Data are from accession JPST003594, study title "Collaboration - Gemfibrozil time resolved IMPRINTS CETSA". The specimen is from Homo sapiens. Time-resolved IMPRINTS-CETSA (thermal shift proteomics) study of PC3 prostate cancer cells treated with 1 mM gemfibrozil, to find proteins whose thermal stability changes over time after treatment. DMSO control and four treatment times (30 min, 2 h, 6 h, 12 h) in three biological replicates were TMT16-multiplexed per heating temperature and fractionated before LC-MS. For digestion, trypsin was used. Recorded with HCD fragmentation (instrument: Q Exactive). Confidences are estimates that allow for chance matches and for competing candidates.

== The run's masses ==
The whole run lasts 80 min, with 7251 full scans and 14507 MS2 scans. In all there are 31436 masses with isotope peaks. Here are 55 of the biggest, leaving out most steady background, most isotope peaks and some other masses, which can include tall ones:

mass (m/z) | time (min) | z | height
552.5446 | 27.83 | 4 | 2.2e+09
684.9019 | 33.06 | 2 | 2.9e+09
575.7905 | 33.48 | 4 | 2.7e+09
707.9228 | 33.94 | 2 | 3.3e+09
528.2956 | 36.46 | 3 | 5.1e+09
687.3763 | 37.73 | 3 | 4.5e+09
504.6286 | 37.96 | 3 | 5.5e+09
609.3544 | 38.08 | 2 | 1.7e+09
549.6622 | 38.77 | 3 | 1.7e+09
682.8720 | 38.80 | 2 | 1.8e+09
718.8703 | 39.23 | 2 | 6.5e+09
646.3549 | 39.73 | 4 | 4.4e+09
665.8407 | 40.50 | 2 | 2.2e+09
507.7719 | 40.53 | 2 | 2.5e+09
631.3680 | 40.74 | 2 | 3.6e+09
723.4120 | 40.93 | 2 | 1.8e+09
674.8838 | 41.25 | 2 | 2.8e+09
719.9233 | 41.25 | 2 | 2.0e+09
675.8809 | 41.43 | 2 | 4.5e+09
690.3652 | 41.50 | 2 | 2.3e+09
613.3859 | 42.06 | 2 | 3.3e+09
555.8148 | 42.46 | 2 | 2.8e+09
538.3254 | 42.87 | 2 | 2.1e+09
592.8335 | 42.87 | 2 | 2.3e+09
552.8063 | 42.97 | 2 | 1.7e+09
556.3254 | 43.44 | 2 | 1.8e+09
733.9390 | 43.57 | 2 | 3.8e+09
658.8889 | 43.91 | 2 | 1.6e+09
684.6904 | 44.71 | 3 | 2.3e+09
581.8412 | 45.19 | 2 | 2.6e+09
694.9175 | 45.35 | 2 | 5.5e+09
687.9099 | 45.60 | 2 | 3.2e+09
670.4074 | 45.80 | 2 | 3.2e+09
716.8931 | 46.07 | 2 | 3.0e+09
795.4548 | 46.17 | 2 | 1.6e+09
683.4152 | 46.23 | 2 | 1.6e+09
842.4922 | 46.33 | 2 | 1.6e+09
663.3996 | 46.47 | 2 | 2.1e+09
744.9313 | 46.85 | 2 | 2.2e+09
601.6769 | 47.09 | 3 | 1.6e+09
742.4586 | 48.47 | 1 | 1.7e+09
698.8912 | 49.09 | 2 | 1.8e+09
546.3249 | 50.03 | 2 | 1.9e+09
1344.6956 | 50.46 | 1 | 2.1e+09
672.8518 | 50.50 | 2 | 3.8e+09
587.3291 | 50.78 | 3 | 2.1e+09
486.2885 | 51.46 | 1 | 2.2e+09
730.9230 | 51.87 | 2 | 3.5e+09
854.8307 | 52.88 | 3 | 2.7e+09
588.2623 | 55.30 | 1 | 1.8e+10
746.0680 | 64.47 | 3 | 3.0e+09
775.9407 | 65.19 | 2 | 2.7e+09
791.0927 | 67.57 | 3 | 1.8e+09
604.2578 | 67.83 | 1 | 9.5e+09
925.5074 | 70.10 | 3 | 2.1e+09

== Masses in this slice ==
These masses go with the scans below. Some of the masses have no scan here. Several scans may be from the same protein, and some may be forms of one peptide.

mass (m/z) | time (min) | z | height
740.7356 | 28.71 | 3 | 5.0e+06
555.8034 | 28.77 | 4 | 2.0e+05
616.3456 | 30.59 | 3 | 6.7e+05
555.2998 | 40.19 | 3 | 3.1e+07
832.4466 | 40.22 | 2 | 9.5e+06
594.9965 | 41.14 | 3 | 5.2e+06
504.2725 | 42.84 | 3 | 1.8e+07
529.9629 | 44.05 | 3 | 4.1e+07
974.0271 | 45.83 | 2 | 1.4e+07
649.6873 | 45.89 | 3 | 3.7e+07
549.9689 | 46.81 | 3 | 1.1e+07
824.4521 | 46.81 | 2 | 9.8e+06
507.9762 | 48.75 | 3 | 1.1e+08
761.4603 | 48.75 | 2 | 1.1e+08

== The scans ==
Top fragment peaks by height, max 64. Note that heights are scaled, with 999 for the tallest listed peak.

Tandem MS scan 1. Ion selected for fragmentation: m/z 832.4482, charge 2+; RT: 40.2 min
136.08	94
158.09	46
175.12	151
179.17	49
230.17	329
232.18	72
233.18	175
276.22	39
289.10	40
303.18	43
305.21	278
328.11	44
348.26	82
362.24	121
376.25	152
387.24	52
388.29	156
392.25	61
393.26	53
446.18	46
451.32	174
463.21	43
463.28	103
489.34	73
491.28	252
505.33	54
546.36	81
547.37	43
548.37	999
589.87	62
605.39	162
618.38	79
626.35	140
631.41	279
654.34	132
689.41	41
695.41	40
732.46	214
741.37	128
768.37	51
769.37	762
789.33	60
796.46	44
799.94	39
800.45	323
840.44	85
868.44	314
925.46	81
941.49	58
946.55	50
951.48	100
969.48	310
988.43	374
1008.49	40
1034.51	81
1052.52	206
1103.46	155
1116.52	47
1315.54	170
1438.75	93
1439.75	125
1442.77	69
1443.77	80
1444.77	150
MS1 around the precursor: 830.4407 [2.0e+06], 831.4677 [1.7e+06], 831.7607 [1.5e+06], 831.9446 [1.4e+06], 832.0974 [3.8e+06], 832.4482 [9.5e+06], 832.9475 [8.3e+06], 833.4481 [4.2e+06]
Match: (+304.21)-GEYDVTM(+15.99)PK(+304.21), probability 0.99
Assignments: imm(Y) = 136.08, intact tag = 305.21, b1 = 362.24, y1 = 451.32, a2 = 463.28, b2 = 491.28, y2 = 548.37, a3 = 626.35, y3-CH4SO = 631.41, b3 = 654.34, y3 = 695.41, y4-CH4SO = 732.46, a4 = 741.37, b4 = 769.37, y4 = 796.46, prec-CH4SO++ = 800.45, a5 = 840.44, b5 = 868.44, a6 = 941.49, y6-CH4SO = 946.55, b6-H2O = 951.48, b6 = 969.48, b7-CH4SO = 1052.52, b7 = 1116.52

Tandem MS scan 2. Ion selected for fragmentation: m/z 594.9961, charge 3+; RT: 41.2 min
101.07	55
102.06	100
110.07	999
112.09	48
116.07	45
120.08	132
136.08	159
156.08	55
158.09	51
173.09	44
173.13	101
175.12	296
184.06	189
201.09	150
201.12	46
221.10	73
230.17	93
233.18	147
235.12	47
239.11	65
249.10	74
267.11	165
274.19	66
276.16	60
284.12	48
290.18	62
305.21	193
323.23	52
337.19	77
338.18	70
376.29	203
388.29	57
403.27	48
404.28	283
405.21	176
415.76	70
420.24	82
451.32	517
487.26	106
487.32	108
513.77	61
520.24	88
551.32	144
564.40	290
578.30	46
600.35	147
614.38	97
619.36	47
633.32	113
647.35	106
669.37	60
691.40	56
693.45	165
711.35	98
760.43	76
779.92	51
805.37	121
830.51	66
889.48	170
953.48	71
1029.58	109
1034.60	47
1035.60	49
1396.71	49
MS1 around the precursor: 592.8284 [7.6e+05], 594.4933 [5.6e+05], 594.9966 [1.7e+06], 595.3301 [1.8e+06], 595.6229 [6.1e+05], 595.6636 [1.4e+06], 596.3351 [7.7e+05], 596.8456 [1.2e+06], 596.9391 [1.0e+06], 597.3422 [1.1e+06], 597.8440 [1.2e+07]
Match: (+304.21)-VM(+15.99)C(+57.02)IEHEIK(+304.21), probability 0.99
Assignments: imm(E) = 102.06, imm(H) = 110.07, intact tag = 305.21, a1 = 376.29, b1 = 404.28, y4++ = 415.76, y1 = 451.32, b2-CH4SO = 487.32, b2 = 551.32, y2 = 564.40, b3-CH4SO = 647.35, y3 = 693.45, b3 = 711.35, b4-CH4SO = 760.43, y4 = 830.51, b5-CH4SO = 889.48, b5 = 953.48

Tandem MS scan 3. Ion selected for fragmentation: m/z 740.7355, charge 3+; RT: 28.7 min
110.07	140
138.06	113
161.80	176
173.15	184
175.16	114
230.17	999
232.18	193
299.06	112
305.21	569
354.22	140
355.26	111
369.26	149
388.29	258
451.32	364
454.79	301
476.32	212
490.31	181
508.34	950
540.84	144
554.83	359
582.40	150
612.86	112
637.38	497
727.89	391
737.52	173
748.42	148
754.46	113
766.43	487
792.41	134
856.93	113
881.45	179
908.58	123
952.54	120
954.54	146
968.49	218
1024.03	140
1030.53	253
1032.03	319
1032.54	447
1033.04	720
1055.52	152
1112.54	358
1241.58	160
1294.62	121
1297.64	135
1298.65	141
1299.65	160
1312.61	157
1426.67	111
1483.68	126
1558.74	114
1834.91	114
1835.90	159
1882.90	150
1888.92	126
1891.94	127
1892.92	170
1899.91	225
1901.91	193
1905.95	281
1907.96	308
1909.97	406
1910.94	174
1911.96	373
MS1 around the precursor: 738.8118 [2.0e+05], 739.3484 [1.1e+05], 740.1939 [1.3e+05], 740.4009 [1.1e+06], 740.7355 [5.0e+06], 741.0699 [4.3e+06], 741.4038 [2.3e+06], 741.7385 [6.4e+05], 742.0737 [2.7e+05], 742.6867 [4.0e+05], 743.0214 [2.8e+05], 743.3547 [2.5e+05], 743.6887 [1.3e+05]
Match: (+304.21)-K(+304.21)GNAEGSSDEEGK(+304.21), probability 0.99
Assignments: intact tag = 305.21, b1++ = 369.26, y1 = 451.32, b3++ = 454.79, b4++ = 490.31, y2 = 508.34, b5++ = 554.83, y3 = 637.38, b9++ = 727.89, b1 = 737.52, y4-H2O = 748.42, y4 = 766.43, b10++ = 792.41, b11++ = 856.93, y5 = 881.45, b3 = 908.58, y6 = 968.49, y7 = 1055.52, y8 = 1112.54, y9 = 1241.58, y10-H2O = 1294.62, y10 = 1312.61, y11 = 1426.67, y12 = 1483.68

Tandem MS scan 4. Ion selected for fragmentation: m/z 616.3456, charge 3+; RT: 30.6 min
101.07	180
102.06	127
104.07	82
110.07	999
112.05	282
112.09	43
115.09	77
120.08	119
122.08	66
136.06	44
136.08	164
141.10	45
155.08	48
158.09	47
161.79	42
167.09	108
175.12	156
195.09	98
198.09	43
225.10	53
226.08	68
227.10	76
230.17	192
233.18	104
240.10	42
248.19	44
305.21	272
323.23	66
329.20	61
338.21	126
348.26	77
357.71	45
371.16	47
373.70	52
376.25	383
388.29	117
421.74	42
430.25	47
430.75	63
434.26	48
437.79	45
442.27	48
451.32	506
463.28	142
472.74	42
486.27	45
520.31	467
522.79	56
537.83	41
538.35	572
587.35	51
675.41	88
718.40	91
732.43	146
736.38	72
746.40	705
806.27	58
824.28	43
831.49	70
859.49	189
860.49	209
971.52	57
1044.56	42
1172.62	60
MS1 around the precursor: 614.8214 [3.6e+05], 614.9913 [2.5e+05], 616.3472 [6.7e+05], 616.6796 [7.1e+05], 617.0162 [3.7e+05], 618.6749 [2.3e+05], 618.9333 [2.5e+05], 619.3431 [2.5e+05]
Match: (+304.21)-ASGPELQGAGHSK(+304.21), probability 0.99
Assignments: imm(Q) = 101.07, imm(E) = 102.06, imm(H) = 110.07, int. GP = 155.08, int. GH-CO = 167.09, int. GH = 195.09, int. HS = 225.10, int. PE = 227.10, intact tag = 305.21, y3-H2O++ = 329.20, y3++ = 338.21, a1 = 348.26, y4-H2O++ = 357.71, int. SGPE = 371.16, b1 = 376.25, y6-H2O++ = 421.74, y6++ = 430.75, y1 = 451.32, b2 = 463.28, y7-NH3++ = 486.27, b3 = 520.31, y2 = 538.35, y3 = 675.41, a5 = 718.40, y4 = 732.43, b5 = 746.40, a6 = 831.49, b6 = 859.49, y6 = 860.49, y7-NH3 = 971.52, b8 = 1044.56, b10 = 1172.62

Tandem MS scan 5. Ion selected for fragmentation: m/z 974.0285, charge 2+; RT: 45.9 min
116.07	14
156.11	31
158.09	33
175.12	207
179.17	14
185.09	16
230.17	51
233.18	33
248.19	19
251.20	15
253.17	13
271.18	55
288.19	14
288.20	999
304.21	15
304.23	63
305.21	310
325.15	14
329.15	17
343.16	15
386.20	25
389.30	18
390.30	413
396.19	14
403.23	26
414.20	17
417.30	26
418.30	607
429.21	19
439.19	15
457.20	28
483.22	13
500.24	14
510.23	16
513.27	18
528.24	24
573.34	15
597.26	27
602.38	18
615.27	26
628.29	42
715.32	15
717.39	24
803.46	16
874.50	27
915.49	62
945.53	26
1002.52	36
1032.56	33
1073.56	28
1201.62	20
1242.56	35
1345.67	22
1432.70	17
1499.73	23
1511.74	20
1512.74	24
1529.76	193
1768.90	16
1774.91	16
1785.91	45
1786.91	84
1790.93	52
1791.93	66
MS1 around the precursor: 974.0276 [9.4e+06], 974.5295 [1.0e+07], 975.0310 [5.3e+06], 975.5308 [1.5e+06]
Match: (+304.21)-LPSGSGAASPTGSAVDIR, probability 0.99
Assignments: y1-NH3 = 158.09, y1 = 175.12, int. PS = 185.09, y2-NH3 = 271.18, y2 = 288.20, intact tag = 305.21, int. PSGS = 329.15, int. SPTG = 343.16, y3-NH3 = 386.20, a1 = 390.30, y3 = 403.23, int. PTGSA = 414.20, b1 = 418.30, int. PSGSGA = 457.20, int. PTGSAV = 513.27, y5 = 573.34, b3 = 602.38, y7 = 717.39, b6 = 803.46, b7 = 874.50, y9 = 915.49, b8 = 945.53, y10 = 1002.52, b9 = 1032.56, y11 = 1073.56, y13 = 1201.62, y15 = 1345.67, y16 = 1432.70, y17-H2O = 1511.74, y17-H2O isotope = 1512.74, y17 = 1529.76

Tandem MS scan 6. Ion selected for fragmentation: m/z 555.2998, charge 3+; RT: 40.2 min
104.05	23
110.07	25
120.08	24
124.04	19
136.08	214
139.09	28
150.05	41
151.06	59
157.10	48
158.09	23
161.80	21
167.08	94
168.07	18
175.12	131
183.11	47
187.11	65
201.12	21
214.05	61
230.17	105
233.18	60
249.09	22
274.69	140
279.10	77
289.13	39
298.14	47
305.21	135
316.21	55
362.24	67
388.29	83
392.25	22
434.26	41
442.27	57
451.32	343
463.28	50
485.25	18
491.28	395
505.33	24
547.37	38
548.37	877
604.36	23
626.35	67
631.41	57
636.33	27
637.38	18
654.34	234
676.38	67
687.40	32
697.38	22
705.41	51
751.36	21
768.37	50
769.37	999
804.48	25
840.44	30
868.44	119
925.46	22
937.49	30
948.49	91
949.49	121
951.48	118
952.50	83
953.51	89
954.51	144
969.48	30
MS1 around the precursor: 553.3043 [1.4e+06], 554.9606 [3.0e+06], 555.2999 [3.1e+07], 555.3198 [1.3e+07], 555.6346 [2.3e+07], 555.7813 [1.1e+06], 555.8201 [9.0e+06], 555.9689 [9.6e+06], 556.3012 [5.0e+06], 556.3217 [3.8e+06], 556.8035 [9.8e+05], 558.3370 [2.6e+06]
Same neutral mass as scan 1, at another charge and at about the same time. The peaks in common include that scan's b1, b2, b3, b4, b5, b6, y1 and y2.
Match: (+304.21)-GEYDVTM(+15.99)PK(+304.21), probability 0.99
Assignments: imm(M) = 104.05, imm(Y) = 136.08, int. VT-H2O = 183.11, int. VT = 201.12, int. TM(+15.99) = 249.09, y2++ = 274.69, int. YD = 279.10, intact tag = 305.21, b1 = 362.24, y1 = 451.32, a2 = 463.28, b2 = 491.28, y2 = 548.37, a3 = 626.35, y3-CH4SO = 631.41, b3-H2O = 636.33, b3 = 654.34, b4-H2O = 751.36, b4 = 769.37, a5 = 840.44, b5 = 868.44, b6-H2O = 951.48, b6 = 969.48
Likely interfering peptide: (+304.21)-ELGTVMR, 2+, precursor 555.32. Ions: y1 = 175.12, b3 = 604.36, y6 = 676.38, b4 = 705.41, b5 = 804.48

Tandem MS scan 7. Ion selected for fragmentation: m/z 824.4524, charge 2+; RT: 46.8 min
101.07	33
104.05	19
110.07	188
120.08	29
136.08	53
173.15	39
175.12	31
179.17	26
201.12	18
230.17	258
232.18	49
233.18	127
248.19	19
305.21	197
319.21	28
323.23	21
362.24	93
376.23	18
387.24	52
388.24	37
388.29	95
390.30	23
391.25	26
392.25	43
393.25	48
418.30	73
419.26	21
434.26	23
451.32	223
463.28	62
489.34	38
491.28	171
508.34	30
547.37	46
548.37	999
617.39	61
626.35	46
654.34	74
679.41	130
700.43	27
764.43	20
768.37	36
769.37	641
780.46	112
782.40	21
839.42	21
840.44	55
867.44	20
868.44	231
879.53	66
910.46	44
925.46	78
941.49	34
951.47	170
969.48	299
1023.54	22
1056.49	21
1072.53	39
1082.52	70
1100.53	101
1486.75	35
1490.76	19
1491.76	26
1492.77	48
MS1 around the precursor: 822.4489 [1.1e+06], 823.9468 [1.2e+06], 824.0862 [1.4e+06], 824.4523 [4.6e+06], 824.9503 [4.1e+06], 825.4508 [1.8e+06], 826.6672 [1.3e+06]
Relative to scan 6, the neutral mass is about 15.99 Da lighter. The peaks in common include scan 6's b1, b2, b3, b4, b5, b6, y1 and y2.
Match: (+304.21)-GEYDVTMPK(+304.21), probability 0.99
Assignments: imm(M) = 104.05, imm(Y) = 136.08, int. VT = 201.12, intact tag = 305.21, b1 = 362.24, y1 = 451.32, a2 = 463.28, b2 = 491.28, y2 = 548.37, a3 = 626.35, b3 = 654.34, y3 = 679.41, b4 = 769.37, y4 = 780.46, a5 = 840.44, b5 = 868.44, y5 = 879.53, a6 = 941.49, b6-H2O = 951.47, b6 = 969.48, a7 = 1072.53, b7-H2O = 1082.52, b7 = 1100.53

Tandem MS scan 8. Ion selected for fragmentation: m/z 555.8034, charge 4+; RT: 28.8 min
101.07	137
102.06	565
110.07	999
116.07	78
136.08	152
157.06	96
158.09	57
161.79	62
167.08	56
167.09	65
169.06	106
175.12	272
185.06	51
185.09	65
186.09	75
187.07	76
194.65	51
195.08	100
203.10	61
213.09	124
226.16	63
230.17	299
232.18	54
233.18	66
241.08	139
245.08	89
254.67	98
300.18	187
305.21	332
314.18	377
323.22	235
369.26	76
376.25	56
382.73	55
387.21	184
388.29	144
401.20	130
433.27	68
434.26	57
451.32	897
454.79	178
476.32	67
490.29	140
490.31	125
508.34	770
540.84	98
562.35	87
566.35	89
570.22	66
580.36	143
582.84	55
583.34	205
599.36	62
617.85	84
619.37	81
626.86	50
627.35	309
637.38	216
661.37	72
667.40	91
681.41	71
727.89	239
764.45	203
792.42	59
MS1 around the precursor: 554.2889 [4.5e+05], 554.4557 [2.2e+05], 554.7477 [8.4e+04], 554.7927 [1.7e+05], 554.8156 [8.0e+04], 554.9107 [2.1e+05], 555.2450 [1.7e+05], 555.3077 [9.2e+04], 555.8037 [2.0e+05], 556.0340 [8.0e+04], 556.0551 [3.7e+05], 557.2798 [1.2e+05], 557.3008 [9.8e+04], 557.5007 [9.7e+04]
Same neutral mass as scan 3, at another charge and at about the same time. Recurring here: scan 3's b1++, b3++, b4++, b9++, b10++, y1, y2 and y3.
Match: (+304.21)-K(+304.21)GNAEGSSDEEGK(+304.21), probability 0.99
Assignments: imm(E) = 102.06, y1++ = 226.16, y2++ = 254.67, intact tag = 305.21, b1++ = 369.26, y1 = 451.32, b3++ = 454.79, b4++ = 490.31, y2 = 508.34, b6++ = 583.34, b7-H2O++ = 617.85, y3-H2O = 619.37, b7++ = 626.86, y3 = 637.38, b8-H2O++ = 661.37, b9++ = 727.89, b10++ = 792.42

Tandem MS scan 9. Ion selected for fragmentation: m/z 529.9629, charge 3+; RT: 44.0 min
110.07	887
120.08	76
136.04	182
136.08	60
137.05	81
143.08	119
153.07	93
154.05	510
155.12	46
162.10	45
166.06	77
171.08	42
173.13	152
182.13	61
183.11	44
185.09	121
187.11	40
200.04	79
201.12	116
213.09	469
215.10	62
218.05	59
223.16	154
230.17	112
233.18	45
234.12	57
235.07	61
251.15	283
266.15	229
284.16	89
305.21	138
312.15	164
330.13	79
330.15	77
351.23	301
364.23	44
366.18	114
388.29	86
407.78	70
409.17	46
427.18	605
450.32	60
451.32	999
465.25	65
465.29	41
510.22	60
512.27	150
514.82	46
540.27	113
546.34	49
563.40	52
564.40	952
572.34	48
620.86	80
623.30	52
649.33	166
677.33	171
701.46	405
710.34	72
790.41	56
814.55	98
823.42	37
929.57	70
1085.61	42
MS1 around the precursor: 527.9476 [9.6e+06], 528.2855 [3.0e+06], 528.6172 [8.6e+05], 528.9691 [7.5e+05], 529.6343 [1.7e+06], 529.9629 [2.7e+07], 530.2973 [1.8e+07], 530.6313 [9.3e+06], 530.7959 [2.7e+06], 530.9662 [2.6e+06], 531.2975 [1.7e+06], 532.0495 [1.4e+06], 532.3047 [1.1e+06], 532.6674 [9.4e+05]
Match: ISM(+15.99)PDVDLHLK(+304.21), probability 0.99
Assignments: imm(H) = 110.07, a2 = 173.13, b2-H2O = 183.11, int. PD-CO = 185.09, int. DV-CO = 187.11, b2 = 201.12, int. PD = 213.09, int. DV = 215.10, int. LH-CO = 223.16, int. SM(+15.99) = 235.07, int. LH = 251.15, b3-CH4SO = 284.16, intact tag = 305.21, int. PDV = 312.15, int. DVD = 330.13, b3-H2O = 330.15, y3++ = 351.23, int. LHL = 364.23, int. DLH = 366.18, y4++ = 407.78, int. PDVD = 427.18, y1 = 451.32, int. VDLH = 465.25, y5++ = 465.29, y6++ = 514.82, int. PDVDL = 540.27, y2 = 564.40, y7++ = 572.34, y8++ = 620.86, int. PDVDLH = 677.33, y3 = 701.46, b7-CH4SO = 710.34, y4 = 814.55, b8-CH4SO = 823.42, y5 = 929.57

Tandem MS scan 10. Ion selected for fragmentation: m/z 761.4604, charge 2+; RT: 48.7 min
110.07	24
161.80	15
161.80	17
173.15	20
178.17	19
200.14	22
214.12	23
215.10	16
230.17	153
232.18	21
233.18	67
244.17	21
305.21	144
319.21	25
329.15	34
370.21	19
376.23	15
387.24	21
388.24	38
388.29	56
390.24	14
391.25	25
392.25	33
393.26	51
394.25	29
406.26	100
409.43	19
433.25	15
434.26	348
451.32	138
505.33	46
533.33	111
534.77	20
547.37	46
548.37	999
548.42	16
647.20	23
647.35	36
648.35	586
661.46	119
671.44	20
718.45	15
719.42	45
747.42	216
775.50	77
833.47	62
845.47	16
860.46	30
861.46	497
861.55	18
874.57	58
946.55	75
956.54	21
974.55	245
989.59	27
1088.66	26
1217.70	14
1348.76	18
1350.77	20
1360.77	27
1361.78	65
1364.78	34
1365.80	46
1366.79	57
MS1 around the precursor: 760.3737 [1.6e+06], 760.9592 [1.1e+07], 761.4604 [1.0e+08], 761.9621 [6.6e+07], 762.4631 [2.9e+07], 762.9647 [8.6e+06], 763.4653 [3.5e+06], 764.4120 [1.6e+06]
Match: (+304.21)-EVDVNLPK(+304.21), probability 0.99
Assignments: int. VN = 214.12, int. VD = 215.10, intact tag = 305.21, int. DVN = 329.15, a1 = 406.26, b1 = 434.26, y1 = 451.32, a2 = 505.33, b2 = 533.33, y2 = 548.37, b3 = 648.35, y3 = 661.46, a4 = 719.42, b4 = 747.42, y4 = 775.50, a5 = 833.47, b5 = 861.46, y5 = 874.57, a6 = 946.55, b6-H2O = 956.54, b6 = 974.55, y6 = 989.59, y7 = 1088.66

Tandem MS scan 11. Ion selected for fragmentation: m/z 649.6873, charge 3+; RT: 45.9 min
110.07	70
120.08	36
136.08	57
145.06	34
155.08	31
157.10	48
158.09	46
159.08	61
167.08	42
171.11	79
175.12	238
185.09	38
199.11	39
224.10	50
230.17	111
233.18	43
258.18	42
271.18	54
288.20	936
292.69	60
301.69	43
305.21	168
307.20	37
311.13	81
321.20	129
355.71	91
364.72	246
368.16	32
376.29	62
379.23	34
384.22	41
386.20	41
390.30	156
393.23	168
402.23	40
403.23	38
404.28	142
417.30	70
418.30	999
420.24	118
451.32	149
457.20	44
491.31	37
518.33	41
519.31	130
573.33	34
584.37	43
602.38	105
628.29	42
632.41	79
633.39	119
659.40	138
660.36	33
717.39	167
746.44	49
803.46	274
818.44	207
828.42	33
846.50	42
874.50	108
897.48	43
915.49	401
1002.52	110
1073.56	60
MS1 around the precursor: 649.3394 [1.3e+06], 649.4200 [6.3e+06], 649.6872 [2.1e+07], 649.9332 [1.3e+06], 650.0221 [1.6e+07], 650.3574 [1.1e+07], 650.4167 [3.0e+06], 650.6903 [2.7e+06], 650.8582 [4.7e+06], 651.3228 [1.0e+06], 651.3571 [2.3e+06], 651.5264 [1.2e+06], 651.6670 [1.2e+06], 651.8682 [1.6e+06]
The same neutral mass as scan 5, in a different charge state and at about the same time. The peaks in common include that scan's y1, y2, y3, y5, y7, y9, y10 and y11.
Match: (+304.21)-LPSGSGAASPTGSAVDIR, probability 0.99
Assignments: int. SG = 145.06, int. PS-CO = 157.10, y1-NH3 = 158.09, int. AS = 159.08, int. PS-H2O = 167.08, int. AV = 171.11, y1 = 175.12, int. PS = 185.09, int. PT = 199.11, y2-NH3 = 271.18, y2 = 288.20, intact tag = 305.21, y3-NH3 = 386.20, a1 = 390.30, y3 = 403.23, b1 = 418.30, int. PSGSGA = 457.20, y5 = 573.33, b3-H2O = 584.37, b3 = 602.38, b4 = 659.40, y7 = 717.39, b5 = 746.44, b6 = 803.46, y8 = 818.44, a7 = 846.50, b7 = 874.50, y9-H2O = 897.48, y9 = 915.49, y10 = 1002.52, y11 = 1073.56

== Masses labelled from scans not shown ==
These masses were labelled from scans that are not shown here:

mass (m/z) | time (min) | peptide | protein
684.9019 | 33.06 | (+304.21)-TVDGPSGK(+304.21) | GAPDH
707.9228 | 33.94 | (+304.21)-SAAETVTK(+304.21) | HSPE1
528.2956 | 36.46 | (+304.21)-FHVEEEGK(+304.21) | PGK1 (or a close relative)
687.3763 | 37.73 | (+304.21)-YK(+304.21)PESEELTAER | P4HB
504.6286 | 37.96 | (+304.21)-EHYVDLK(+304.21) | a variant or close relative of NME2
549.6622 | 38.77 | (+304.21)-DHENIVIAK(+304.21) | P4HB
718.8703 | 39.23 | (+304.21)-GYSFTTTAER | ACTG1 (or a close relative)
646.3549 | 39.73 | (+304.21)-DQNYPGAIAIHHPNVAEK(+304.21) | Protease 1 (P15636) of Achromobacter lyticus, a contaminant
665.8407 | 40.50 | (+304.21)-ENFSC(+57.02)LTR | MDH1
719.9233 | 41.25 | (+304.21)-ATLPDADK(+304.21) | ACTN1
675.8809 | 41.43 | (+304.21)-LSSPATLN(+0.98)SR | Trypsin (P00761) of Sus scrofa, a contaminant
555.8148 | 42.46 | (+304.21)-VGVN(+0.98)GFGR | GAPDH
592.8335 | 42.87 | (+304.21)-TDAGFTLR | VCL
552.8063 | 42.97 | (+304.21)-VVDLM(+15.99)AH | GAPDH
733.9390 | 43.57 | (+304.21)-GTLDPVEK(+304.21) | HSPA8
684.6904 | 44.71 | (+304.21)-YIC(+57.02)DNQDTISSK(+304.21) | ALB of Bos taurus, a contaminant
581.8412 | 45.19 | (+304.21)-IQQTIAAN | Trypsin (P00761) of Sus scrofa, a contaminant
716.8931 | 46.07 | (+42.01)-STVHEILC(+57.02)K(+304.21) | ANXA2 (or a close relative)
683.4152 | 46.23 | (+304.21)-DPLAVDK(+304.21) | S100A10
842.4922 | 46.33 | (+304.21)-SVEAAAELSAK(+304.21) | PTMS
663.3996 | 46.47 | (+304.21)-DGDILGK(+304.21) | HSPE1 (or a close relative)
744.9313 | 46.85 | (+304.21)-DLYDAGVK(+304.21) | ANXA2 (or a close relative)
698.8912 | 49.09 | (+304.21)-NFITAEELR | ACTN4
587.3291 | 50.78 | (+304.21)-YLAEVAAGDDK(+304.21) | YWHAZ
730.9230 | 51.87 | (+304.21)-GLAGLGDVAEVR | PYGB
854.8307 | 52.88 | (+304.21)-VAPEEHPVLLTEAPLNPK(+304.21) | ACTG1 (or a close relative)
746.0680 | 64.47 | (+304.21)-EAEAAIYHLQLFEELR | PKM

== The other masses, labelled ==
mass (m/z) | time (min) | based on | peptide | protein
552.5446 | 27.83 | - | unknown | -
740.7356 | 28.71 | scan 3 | (+304.21)-K(+304.21)GNAEGSSDEEGK(+304.21) | HDGF
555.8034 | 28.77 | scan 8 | (+304.21)-K(+304.21)GNAEGSSDEEGK(+304.21) | HDGF
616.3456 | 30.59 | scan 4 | (+304.21)-ASGPELQGAGHSK(+304.21) | AHNAK
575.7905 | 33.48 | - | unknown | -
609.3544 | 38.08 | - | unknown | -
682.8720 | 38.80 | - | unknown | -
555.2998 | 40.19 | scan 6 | (+304.21)-GEYDVTM(+15.99)PK(+304.21) | AHNAK
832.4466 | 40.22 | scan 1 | (+304.21)-GEYDVTM(+15.99)PK(+304.21) | AHNAK
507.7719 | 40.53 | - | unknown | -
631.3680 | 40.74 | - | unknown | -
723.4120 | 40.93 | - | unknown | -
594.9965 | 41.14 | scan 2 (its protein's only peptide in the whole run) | (+304.21)-VM(+15.99)C(+57.02)IEHEIK(+304.21) | STAT1 (rests on one peptide)
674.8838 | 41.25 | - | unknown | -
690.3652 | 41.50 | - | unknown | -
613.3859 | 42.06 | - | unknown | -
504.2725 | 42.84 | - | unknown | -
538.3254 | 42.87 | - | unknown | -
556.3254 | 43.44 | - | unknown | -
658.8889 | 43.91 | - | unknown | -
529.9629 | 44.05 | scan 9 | ISM(+15.99)PDVDLHLK(+304.21) | AHNAK
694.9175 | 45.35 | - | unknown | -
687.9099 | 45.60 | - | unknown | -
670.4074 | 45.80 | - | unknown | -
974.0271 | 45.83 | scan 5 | (+304.21)-LPSGSGAASPTGSAVDIR | AHNAK
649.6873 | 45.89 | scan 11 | (+304.21)-LPSGSGAASPTGSAVDIR | AHNAK
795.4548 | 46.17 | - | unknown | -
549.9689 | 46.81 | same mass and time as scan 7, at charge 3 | (+304.21)-GEYDVTMPK(+304.21) | AHNAK
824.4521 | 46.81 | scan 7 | (+304.21)-GEYDVTMPK(+304.21) | AHNAK
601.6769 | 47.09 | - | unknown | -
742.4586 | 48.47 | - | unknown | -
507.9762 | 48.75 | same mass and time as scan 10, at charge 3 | (+304.21)-EVDVNLPK(+304.21) | AHNAK
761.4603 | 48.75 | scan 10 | (+304.21)-EVDVNLPK(+304.21) | AHNAK
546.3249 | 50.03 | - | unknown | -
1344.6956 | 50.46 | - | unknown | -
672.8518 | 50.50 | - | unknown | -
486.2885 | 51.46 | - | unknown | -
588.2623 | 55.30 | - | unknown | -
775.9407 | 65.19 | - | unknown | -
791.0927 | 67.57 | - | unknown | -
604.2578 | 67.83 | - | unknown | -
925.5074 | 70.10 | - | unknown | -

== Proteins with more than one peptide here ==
- Scans 1, 4, 5, 6, 7, 9, 10 and 11: 5 peptides of Neuroblast differentiation-associated protein AHNAK (AHNAK, Q09666). These scans cover residues 208-225, 231-243, 768-775, 818-828 and 834-842 of its 5890 residues.